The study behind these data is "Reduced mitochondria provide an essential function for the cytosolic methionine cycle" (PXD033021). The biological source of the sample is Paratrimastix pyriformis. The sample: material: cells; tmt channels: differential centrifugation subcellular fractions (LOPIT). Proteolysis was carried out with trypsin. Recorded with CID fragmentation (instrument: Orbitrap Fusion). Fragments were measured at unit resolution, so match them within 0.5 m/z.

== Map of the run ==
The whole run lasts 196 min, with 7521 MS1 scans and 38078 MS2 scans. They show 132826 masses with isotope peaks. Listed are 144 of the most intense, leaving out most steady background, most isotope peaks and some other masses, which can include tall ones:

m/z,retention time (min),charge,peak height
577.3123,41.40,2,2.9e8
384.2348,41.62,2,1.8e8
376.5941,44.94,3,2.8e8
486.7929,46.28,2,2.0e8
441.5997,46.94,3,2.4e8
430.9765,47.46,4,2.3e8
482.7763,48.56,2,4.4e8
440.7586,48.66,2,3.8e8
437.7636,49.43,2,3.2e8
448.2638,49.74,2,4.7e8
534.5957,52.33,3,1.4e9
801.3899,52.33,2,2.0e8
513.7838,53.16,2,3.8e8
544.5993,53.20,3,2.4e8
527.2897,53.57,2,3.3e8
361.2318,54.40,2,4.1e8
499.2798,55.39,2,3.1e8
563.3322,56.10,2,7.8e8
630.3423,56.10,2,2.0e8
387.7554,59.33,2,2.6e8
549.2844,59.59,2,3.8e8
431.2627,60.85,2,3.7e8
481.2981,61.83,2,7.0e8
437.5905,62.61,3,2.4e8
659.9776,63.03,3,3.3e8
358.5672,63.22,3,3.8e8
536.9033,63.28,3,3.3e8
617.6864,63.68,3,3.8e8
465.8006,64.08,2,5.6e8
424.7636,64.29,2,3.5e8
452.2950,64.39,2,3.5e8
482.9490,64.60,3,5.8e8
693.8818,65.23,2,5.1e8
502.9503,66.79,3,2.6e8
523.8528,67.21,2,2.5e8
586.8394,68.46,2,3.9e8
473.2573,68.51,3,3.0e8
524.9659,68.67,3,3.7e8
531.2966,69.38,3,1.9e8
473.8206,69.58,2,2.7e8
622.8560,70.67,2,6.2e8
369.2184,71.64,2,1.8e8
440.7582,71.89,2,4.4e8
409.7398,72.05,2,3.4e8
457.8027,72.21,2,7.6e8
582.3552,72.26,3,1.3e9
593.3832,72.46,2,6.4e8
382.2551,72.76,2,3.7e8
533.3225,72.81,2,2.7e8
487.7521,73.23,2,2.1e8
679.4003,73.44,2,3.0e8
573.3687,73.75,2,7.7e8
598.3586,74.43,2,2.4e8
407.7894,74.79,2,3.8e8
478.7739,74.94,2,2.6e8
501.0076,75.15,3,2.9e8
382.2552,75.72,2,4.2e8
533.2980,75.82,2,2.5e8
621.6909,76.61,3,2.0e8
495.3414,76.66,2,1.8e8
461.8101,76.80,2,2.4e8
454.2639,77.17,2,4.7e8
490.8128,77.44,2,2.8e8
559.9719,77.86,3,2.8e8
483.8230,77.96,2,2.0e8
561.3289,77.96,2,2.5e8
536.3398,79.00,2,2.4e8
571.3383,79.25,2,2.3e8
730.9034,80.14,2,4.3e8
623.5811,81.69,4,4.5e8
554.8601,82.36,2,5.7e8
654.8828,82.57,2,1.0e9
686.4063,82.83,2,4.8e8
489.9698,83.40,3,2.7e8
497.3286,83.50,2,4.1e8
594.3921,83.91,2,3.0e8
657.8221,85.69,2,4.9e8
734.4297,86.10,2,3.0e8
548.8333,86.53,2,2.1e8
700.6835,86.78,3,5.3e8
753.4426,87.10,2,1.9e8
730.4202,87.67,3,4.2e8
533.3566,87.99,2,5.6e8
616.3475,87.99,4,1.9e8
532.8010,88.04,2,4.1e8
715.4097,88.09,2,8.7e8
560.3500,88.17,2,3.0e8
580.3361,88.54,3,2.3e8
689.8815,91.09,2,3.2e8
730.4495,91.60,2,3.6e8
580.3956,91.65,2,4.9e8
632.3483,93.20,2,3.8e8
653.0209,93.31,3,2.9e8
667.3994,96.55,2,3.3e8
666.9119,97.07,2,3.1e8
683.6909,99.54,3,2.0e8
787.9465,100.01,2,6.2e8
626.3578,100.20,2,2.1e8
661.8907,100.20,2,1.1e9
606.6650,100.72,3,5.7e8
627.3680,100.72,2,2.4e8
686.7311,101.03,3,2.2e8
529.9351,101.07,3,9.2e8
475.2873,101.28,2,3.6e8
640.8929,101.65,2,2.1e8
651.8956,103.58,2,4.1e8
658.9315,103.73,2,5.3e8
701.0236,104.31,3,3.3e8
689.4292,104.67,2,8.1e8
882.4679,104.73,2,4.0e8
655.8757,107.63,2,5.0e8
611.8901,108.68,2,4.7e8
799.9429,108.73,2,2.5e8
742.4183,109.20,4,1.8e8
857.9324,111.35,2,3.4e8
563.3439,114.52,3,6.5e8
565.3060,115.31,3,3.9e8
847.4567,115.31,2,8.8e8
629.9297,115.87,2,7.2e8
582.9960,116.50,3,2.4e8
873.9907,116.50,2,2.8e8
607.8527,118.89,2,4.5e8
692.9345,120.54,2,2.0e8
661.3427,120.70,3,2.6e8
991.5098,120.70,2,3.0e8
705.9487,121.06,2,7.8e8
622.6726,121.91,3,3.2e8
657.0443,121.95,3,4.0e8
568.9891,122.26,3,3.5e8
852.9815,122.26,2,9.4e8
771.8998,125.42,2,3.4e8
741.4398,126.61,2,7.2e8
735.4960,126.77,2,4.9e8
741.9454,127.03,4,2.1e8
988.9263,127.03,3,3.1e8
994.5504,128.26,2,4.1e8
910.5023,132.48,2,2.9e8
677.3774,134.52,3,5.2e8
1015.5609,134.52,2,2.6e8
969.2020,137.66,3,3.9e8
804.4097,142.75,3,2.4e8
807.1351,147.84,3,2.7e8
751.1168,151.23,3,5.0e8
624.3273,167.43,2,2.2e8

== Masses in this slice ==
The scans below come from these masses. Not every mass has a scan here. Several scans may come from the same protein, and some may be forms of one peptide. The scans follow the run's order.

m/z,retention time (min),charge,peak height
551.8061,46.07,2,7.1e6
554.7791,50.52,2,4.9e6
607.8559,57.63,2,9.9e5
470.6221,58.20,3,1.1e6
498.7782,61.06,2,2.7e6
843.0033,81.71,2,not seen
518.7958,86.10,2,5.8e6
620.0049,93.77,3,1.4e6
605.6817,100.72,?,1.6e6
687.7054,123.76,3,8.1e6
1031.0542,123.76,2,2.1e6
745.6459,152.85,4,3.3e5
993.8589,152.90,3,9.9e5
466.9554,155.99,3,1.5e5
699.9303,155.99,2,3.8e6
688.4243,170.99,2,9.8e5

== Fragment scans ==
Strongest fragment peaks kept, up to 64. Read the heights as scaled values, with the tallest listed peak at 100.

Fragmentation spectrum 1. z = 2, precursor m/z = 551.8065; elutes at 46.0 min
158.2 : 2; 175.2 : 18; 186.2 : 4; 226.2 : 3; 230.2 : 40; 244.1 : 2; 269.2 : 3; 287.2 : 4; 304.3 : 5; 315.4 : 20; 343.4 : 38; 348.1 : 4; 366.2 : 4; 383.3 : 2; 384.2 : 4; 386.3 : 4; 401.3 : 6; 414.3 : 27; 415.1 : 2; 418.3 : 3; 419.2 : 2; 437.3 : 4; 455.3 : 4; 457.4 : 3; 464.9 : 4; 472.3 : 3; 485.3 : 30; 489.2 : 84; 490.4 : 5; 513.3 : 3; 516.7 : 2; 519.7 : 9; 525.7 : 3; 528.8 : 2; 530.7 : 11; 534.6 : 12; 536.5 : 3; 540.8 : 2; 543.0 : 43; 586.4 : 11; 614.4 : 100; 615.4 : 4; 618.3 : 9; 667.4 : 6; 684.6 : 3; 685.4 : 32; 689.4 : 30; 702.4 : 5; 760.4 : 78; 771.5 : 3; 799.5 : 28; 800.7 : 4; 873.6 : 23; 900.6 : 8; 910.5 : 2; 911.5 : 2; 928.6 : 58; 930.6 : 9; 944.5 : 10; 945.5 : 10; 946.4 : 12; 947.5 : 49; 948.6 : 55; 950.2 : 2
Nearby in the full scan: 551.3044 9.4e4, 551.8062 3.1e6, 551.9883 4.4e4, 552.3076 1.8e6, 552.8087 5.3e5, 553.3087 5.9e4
Identified fragments: 175.2: y1 +R; 304.3: y2 +E; 418.3: y3 +N; 489.2: y4 +A; 618.3: y5 +E; 689.4: y6 +A; 760.4: y7 +A; 343.4: b1 +[+229.1629]-L; 414.3: b2 +A; 485.3: b3 +A; 614.4: b4 +E; 685.4: b5 +A; 799.5: b6 +N; 928.6: b7 +E; 158.2: y1-NH3; 287.2: y2-NH3; 401.3: y3-NH3; 472.3: y4-NH3; 667.4: b5-H2O; 910.5: b7-H2O; 315.4: a1; 386.3: a2; 457.4: a3; 586.4: a4; 771.5: a6; 543.0: p-H2O++; 490.4: y4 iso1; 615.4: b4 iso1
First choice: [+229.1629]-LAAEANER
Est. probability: 99%
Next best: nothing close

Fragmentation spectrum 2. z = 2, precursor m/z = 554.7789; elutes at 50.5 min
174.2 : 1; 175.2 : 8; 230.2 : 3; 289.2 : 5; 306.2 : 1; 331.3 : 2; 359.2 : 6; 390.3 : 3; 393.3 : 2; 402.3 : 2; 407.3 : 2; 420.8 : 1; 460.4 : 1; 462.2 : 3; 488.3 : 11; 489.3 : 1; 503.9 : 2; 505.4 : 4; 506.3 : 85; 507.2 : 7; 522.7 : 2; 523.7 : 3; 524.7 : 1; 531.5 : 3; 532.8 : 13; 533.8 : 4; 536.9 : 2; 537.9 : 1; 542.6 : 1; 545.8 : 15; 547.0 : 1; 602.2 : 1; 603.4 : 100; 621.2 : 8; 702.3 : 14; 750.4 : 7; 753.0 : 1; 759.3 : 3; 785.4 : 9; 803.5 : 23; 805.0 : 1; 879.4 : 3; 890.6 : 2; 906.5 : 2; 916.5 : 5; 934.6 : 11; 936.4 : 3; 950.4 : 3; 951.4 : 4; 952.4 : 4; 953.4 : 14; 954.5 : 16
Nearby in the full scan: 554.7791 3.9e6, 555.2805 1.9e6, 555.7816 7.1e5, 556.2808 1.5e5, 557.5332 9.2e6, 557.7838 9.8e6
Identified fragments: 175.2: y1 +R; 306.2: y2 +M; 407.3: y3 +T; 506.3: y4 +V; 621.2: y5 +D; 750.4: y6 +E; 359.2: b1 +[+229.1629]-E; 488.3: b2 +E; 603.4: b3 +D; 702.3: b4 +V; 803.5: b5 +T; 934.6: b6 +M; 289.2: y2-NH3; 390.3: y3-NH3; 785.4: b5-H2O; 916.5: b6-H2O; 331.3: a1; 906.5: a6; 545.8: p-H2O++; 507.2: y4 iso1
First choice: [+229.1629]-EEDVTMR
Est. probability: 99%
Next best: nothing close

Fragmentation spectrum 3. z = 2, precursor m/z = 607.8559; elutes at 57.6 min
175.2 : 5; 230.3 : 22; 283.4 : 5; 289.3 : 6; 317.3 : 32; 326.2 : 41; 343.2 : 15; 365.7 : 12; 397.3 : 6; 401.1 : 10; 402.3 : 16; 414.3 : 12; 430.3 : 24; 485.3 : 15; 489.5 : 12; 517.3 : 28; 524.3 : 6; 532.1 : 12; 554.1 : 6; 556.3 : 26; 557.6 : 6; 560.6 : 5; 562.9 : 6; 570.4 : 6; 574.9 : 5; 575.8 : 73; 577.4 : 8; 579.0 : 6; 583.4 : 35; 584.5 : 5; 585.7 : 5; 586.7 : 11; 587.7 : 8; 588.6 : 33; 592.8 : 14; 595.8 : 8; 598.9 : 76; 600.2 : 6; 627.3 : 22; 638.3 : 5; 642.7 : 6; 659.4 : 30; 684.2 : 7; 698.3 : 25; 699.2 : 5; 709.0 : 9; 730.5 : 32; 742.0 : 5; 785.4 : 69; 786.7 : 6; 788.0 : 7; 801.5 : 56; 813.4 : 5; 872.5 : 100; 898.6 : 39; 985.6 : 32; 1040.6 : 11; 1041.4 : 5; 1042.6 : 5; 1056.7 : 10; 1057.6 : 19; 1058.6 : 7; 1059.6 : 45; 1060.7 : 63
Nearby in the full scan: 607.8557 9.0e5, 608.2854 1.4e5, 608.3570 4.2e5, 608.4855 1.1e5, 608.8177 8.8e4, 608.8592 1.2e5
Identified fragments: 175.2: y1 +R; 343.2: y3 +PA; 414.3: y4 +A; 485.3: y5 +A; 556.3: y6 +A; 627.3: y7 +A; 698.3: y8 +A; 785.4: y9 +S; 898.6: y10 +L; 317.3: b1 +[+229.1629]-S; 430.3: b2 +L; 517.3: b3 +S; 659.4: b5 +AA; 730.5: b6 +A; 801.5: b7 +A; 872.5: b8 +A; 1040.6: b10 +PA; 397.3: y4-NH3; 570.4: b4-H2O; 289.3: a1; 402.3: a2; 489.5: a3; 598.9: p-H2O++; 699.2: y8 iso1
First choice: [+229.1629]-SLSAAAAAPAR
Est. probability: 99%
Next best: nothing close

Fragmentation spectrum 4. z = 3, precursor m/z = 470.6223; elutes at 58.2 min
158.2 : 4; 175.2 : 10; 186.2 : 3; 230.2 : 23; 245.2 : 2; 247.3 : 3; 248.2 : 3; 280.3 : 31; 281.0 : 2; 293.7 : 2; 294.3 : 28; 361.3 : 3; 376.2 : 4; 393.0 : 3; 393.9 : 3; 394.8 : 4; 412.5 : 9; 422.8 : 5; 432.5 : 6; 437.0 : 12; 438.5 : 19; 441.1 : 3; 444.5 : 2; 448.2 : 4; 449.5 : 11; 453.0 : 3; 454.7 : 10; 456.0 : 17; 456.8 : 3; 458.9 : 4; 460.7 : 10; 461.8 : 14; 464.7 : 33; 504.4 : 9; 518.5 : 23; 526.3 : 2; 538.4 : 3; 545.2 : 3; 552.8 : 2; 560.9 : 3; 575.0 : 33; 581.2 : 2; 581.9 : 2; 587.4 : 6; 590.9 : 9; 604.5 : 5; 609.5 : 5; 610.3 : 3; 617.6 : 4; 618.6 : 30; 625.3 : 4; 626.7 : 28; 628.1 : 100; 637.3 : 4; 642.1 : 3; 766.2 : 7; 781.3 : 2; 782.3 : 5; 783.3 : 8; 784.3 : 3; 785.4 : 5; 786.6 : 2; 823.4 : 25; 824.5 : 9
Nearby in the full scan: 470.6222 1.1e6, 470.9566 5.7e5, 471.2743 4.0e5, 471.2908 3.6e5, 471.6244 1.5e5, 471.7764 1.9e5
Identified fragments: 175.2: y1 +R; 538.4: y4 +YLS; 625.3: y5 +S; 823.4: y7 +PT; 412.5: y7++; 587.4: b1 +[+229.1629]-K[+229.1629]; 294.3: b1++; 785.4: b3 +PT; 437.0: b4++ +S; 518.5: b5++ +Y; 575.0: b6++ +L; 618.6: b7++ +S; 464.7: p-H2O+++; 824.5: y7 iso1
First choice: [+229.1629]-K[+229.1629]PTSYLSR
Est. probability: 99%
Next best: nothing close

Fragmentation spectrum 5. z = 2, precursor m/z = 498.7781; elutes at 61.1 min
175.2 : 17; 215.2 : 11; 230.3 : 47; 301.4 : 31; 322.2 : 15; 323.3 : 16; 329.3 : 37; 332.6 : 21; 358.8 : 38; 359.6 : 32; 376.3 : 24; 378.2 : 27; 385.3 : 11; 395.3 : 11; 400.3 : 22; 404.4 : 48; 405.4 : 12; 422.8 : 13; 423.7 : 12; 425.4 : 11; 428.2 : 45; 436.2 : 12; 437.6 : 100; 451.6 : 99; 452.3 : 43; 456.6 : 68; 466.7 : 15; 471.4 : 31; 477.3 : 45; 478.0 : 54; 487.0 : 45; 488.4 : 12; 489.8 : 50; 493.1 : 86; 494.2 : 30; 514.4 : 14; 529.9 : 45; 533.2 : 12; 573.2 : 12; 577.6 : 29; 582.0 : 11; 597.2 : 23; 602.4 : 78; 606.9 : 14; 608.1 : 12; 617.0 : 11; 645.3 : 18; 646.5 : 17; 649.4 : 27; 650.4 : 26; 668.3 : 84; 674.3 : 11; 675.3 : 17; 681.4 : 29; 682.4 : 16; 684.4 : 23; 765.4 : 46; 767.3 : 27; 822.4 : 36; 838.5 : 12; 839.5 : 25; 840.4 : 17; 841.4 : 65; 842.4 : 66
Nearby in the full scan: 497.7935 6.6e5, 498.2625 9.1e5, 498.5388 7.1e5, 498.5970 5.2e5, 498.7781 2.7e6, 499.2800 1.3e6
Identified fragments: 175.2: y1 +R; 395.3: y3 +YG; 597.2: y5 +AM; 668.3: y6 +A; 329.3: b1 +[+229.1629]-V; 400.3: b2 +A; 471.4: b3 +A; 602.4: b4 +M; 765.4: b5 +Y; 822.4: b6 +G; 215.2: y2-NH3; 378.2: y3-NH3; 301.4: a1; 489.8: p-H2O++
First choice: [+229.1629]-VAAMYGR
Est. probability: 98%
Next best: nothing close

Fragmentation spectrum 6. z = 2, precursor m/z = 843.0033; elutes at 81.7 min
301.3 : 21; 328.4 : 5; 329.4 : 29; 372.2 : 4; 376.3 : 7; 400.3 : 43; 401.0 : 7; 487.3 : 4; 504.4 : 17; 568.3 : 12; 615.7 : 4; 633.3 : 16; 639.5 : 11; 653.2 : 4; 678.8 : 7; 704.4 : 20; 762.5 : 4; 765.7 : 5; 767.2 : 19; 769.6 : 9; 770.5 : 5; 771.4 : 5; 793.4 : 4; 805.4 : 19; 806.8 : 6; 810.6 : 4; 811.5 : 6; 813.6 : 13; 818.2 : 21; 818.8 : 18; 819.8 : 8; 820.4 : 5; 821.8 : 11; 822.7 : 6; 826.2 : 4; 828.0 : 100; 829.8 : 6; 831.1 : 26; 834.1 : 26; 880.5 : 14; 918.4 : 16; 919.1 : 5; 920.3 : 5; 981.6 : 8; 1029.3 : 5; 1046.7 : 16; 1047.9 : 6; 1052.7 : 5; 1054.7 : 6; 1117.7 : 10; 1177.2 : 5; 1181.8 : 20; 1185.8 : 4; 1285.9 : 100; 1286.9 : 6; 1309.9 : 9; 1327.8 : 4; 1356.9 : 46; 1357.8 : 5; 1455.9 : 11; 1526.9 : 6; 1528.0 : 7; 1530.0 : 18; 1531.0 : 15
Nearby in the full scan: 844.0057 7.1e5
Identified fragments: 376.3: y1 +K[+229.1629]; 504.4: y2 +Q; 633.3: y3 +E; 704.4: y4 +A; 805.4: y5 +T; 918.4: y6 +L; 1046.7: y7 +Q; 1117.7: y8 +A; 1285.9: y10 +PA; 1356.9: y11 +A; 329.4: b1 +[+229.1629]-V; 400.3: b2 +A; 568.3: b4 +PA; 639.5: b5 +A; 767.2: b6 +Q; 880.5: b7 +L; 981.6: b8 +T; 1052.7: b9 +A; 1181.8: b10 +E; 1309.9: b11 +Q; 487.3: y2-NH3; 301.3: a1; 372.2: a2; 834.1: p-H2O++; 1047.9: y7 iso1; 1286.9: y10 iso1; 1357.8: y11 iso1
First choice: [+229.1629]-VAPAAQLTAEQK[+229.1629]
Est. probability: 99%
Next best: nothing close

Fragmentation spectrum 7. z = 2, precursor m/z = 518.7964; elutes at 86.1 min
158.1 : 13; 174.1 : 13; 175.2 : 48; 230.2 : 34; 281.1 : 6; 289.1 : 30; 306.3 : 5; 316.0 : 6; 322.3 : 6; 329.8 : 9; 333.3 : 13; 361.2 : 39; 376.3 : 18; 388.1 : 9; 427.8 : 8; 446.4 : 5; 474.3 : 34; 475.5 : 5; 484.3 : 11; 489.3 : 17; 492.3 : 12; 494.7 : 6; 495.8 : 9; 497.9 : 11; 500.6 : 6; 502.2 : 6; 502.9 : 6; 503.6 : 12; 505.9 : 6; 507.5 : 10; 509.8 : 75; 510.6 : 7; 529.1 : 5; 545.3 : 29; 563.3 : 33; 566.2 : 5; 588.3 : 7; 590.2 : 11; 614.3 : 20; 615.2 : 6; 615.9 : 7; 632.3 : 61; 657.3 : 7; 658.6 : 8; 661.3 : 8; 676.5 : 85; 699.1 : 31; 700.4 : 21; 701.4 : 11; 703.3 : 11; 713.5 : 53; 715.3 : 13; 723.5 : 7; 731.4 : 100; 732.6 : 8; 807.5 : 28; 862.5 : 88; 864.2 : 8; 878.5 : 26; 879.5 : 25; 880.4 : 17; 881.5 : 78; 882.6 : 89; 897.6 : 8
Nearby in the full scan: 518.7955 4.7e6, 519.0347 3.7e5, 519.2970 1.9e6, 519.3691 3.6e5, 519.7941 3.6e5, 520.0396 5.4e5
Identified fragments: 175.2: y1 +R; 306.3: y2 +M; 492.3: y4 +SV; 563.3: y5 +A; 676.5: y6 +L; 361.2: b1 +[+229.1629]-M; 474.3: b2 +L; 545.3: b3 +A; 632.3: b4 +S; 731.4: b5 +V; 862.5: b6 +M; 158.1: y1-NH3; 289.1: y2-NH3; 388.1: y3-NH3; 329.8: y6-H2O++; 614.3: b4-H2O; 333.3: a1; 509.8: p-H2O++; 475.5: b2 iso1; 615.2: b4-H2O iso1; 732.6: b5 iso1
First choice: [+229.1629]-MLASVMR
Est. probability: 99%
Next best: nothing close

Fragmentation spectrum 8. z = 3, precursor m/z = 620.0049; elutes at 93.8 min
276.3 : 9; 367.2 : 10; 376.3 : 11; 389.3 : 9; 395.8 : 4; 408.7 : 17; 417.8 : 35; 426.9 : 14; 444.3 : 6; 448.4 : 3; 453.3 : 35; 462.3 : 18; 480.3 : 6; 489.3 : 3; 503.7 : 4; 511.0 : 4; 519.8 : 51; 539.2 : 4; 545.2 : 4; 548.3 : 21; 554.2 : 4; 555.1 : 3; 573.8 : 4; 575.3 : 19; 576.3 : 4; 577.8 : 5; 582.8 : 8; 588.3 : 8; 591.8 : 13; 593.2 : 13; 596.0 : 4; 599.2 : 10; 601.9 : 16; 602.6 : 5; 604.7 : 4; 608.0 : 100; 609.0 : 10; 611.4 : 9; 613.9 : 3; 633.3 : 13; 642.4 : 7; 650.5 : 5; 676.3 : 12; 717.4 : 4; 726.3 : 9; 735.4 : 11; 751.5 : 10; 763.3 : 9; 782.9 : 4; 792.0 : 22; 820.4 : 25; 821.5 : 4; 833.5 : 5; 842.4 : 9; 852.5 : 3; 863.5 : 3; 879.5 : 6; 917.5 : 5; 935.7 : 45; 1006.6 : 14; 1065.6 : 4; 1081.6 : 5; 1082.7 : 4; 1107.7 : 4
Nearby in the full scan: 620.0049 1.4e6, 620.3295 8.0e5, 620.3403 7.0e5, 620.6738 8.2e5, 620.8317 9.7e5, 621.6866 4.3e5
Identified fragments: 276.3: y2 +TR; 389.3: y3 +L; 575.3: y4 +W; 676.3: y5 +T; 763.3: y6 +S; 820.4: y7 +G; 935.7: y8 +D; 1006.6: y9 +A; 503.7: y9++; 1107.7: y10 +T; 554.2: y10++; 604.7: y11++ +T; 367.2: b1 +[+229.1629]-H; 480.3: b2 +L; 593.2: b3 +L; 650.5: b4 +G; 751.5: b5 +T; 376.3: b5++; 852.5: b6 +T; 426.9: b6++; 519.8: b8++ +AD; 548.3: b9++ +G; 591.8: b10++ +S; 642.4: b11++ +T; 735.4: b12++ +W; 792.0: b13++ +L; 842.4: b14++ +T; 453.3: b7-H2O++; 726.3: b12-H2O++; 462.3: b7++ or b2-H2O; 633.3: y12++ or b11-H2O++; 576.3: y4 iso1; 821.5: y7 iso1
First choice: [+229.1629]-HLLGTTADGSTWLTR
Est. probability: 99%
Next best: nothing close

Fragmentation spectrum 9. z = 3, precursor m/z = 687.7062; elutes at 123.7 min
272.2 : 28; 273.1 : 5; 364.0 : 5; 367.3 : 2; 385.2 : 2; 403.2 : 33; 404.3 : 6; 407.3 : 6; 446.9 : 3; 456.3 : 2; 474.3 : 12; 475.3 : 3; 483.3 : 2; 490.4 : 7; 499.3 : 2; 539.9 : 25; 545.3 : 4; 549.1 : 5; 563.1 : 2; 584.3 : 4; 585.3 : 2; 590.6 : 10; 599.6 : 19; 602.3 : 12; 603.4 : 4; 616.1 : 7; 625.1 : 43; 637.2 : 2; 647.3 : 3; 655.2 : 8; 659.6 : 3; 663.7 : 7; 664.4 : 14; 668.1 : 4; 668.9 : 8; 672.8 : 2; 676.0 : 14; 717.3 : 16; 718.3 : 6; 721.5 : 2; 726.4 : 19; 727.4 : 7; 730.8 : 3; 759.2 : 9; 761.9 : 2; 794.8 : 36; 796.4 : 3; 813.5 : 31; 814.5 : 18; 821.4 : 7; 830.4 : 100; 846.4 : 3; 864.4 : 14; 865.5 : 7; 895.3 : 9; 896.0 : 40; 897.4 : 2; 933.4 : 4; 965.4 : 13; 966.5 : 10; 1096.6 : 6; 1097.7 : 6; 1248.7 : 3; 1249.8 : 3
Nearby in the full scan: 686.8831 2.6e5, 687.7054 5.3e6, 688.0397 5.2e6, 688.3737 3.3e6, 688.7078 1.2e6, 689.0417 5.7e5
Identified fragments: 272.2: y2 +PR; 403.2: y3 +M; 474.3: y4 +A; 545.3: y5 +A; 602.3: y6 +G; 717.3: y7 +D; 864.4: y8 +F; 965.4: y9 +T; 483.3: y9++; 1248.7: y12 +PSV; 625.1: y12++; 456.3: b2 +[+229.1629]-LL; 726.4: b5 +QAA; 813.5: b6 +S; 1096.6: b9 +PSV; 599.6: b10++ +T; 672.8: b11++ +F; 759.2: b13++ +DG; 794.8: b14++ +A; 830.4: b15++ +A; 895.3: b16++ +M; 385.2: y3-H2O; 846.4: y8-H2O; 796.4: b6-NH3; 539.9: b9-H2O++; 590.6: b10-H2O++; 404.3: y3 iso1; 475.3: y4 iso1; 603.4: y6 iso1; 718.3: y7 iso1; 727.4: b5 iso1; 814.5: b6 iso1; 865.5: y8 iso1; 966.5: y9 iso1; 1249.8: y12 iso1
First choice: [+229.1629]-LLQAASPSVTFDGAAMPR
Est. probability: 99%
Next best: nothing close

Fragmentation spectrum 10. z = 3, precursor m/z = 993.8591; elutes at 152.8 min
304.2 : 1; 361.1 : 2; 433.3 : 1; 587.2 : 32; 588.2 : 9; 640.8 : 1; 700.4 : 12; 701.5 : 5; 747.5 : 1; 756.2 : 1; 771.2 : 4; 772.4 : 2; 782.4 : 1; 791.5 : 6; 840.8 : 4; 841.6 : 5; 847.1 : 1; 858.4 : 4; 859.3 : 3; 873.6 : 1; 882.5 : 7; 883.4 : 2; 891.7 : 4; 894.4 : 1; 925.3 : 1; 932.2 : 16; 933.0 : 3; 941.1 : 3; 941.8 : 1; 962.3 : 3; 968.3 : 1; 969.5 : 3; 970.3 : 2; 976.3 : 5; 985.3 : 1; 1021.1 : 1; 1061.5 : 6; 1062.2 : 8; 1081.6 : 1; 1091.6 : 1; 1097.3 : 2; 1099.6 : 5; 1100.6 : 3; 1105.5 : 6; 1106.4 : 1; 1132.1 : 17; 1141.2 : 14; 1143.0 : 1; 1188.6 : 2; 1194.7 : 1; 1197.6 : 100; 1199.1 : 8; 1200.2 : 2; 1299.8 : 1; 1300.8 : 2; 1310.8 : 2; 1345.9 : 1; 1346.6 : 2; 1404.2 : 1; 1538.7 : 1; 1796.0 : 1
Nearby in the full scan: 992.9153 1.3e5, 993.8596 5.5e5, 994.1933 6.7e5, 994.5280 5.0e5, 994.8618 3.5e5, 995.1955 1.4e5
Identified fragments: 587.2: y5; 700.4: y6 +L; 858.4: y8 +SA; 1199.1: y24++; 782.4: b5; 840.8: b15++; 891.7: b16++ +T; 941.1: b17++ +V; 1061.5: b19++ +LQ; 1197.6: b22++ +SAL; 969.5: y9-NH3; 882.5: b16-H2O++; 932.2: b17-H2O++; 1132.1: b21-NH3++ or b21-H2O++; 588.2: y5 iso1; 701.5: y6 iso1; 970.3: y9-NH3 iso1
First choice: [+229.1629]-DTHAQALGSVATEAVTVLQSALPEADR
Est. probability: 99%
Next best: nothing close

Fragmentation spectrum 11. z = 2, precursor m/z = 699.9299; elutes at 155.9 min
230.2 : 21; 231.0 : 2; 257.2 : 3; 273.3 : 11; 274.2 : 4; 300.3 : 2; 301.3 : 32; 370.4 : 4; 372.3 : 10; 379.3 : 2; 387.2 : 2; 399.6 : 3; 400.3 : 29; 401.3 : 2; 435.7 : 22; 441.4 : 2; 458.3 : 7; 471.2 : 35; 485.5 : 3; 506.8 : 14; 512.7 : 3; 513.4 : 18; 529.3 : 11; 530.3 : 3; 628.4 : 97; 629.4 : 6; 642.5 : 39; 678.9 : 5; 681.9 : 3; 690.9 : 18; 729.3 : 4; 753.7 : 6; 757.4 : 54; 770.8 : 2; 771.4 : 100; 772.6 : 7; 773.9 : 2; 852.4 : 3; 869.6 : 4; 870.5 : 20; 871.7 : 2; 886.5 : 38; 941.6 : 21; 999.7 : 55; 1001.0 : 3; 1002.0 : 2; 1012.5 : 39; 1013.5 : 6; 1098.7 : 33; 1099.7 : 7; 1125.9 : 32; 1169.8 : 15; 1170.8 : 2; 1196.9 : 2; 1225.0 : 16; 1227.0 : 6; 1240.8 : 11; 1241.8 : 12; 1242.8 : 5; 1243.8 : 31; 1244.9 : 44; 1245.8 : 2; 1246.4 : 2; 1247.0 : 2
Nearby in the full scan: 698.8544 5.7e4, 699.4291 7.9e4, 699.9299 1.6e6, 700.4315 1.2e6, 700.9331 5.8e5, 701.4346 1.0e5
Identified fragments: 387.2: y3 +LVR; 458.3: y4 +A; 529.3: y5 +A; 642.5: y6 +I; 771.4: y7 +E; 886.5: y8 +D; 999.7: y9 +L; 1098.7: y10 +V; 301.3: b1 +[+229.1629]-A; 400.3: b2 +V; 513.4: b3 +L; 628.4: b4 +D; 757.4: b5 +E; 870.5: b6 +I; 941.6: b7 +A; 1012.5: b8 +A; 1125.9: b9 +L; 1225.0: b10 +V; 257.2: y2-NH3; 370.4: y3-NH3; 441.4: y4-NH3; 753.7: y7-H2O; 869.6: y8-NH3; 852.4: b6-H2O; 273.3: a1; 372.3: a2; 485.5: a3; 690.9: p-H2O++; 401.3: b2 iso1; 530.3: y5 iso1; 629.4: b4 iso1; 772.6: y7 iso1; 1013.5: b8 iso1; 1099.7: y10 iso1
First choice: [+229.1629]-AVLDEIAALVR
Est. probability: 99%
Next best: nothing close

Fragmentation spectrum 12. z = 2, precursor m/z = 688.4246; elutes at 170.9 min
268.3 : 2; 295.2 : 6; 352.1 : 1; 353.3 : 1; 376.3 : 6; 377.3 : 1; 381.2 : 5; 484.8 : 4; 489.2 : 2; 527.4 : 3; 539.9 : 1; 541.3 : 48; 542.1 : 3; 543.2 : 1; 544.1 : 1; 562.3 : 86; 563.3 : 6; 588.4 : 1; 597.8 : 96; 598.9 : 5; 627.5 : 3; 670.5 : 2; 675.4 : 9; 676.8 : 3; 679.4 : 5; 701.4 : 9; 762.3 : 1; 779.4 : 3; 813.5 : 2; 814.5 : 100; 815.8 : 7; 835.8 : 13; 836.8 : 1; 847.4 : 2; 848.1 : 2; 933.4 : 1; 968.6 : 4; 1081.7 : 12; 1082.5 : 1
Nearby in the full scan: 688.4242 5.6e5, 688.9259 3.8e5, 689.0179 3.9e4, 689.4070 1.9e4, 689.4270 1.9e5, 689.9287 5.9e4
Identified fragments: 295.2: y2 +LY; 562.3: y5 +PGL; 675.4: y6 +L; 588.4: b4; 701.4: b5 +L; 814.5: b6 +L; 968.6: b8 +PG; 1081.7: b9 +L; 679.4: p-H2O++; 563.3: y5 iso1; 1082.5: b9 iso1
First choice: [+229.1629]-AVSTLLPGLLY
Est. probability: 99%
Next best: nothing close

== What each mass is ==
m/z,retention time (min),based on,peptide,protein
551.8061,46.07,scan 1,[+229.1629]-LAAEANER,DNA polymerase phi (A0ABQ8UJM9)
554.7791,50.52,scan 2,[+229.1629]-EEDVTMR,DNA polymerase phi (A0ABQ8UJM9)
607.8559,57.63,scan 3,[+229.1629]-SLSAAAAAPAR,DNA polymerase phi (A0ABQ8UJM9)
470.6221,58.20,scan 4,[+229.1629]-K[+229.1629]PTSYLSR,DNA polymerase phi (A0ABQ8UJM9)
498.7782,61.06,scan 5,[+229.1629]-VAAMYGR,DNA polymerase phi (A0ABQ8UJM9)
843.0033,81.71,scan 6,[+229.1629]-VAPAAQLTAEQK[+229.1629],DNA polymerase phi (A0ABQ8UJM9)
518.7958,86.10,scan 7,[+229.1629]-MLASVMR,DNA polymerase phi (A0ABQ8UJM9)
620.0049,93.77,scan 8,[+229.1629]-HLLGTTADGSTWLTR,DNA polymerase phi (A0ABQ8UJM9)
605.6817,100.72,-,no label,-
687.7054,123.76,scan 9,[+229.1629]-LLQAASPSVTFDGAAMPR,DNA polymerase phi (A0ABQ8UJM9)
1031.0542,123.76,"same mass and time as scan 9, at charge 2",[+229.1629]-LLQAASPSVTFDGAAMPR,DNA polymerase phi (A0ABQ8UJM9)
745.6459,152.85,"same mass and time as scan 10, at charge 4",[+229.1629]-DTHAQALGSVATEAVTVLQSALPEADR,DNA polymerase phi (A0ABQ8UJM9)
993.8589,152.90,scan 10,[+229.1629]-DTHAQALGSVATEAVTVLQSALPEADR,DNA polymerase phi (A0ABQ8UJM9)
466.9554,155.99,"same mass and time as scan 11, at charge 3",[+229.1629]-AVLDEIAALVR,DNA polymerase phi (A0ABQ8UJM9)
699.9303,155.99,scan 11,[+229.1629]-AVLDEIAALVR,DNA polymerase phi (A0ABQ8UJM9)
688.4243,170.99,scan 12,[+229.1629]-AVSTLLPGLLY,DNA polymerase phi (A0ABQ8UJM9)

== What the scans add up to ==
- Scans 1, 2, 3, 4, 5, 6, 7, 8, 9, 10, 11 and 12: 12 peptides of DNA polymerase phi (PAPYR_5822, A0ABQ8UJM9). These scans cover residues 221-231, 350-364, 379-386, 392-398, 412-429, 470-480, 700-706, 793-799, 843-853, 889-896 and 1152-1190 of its 1411 residues.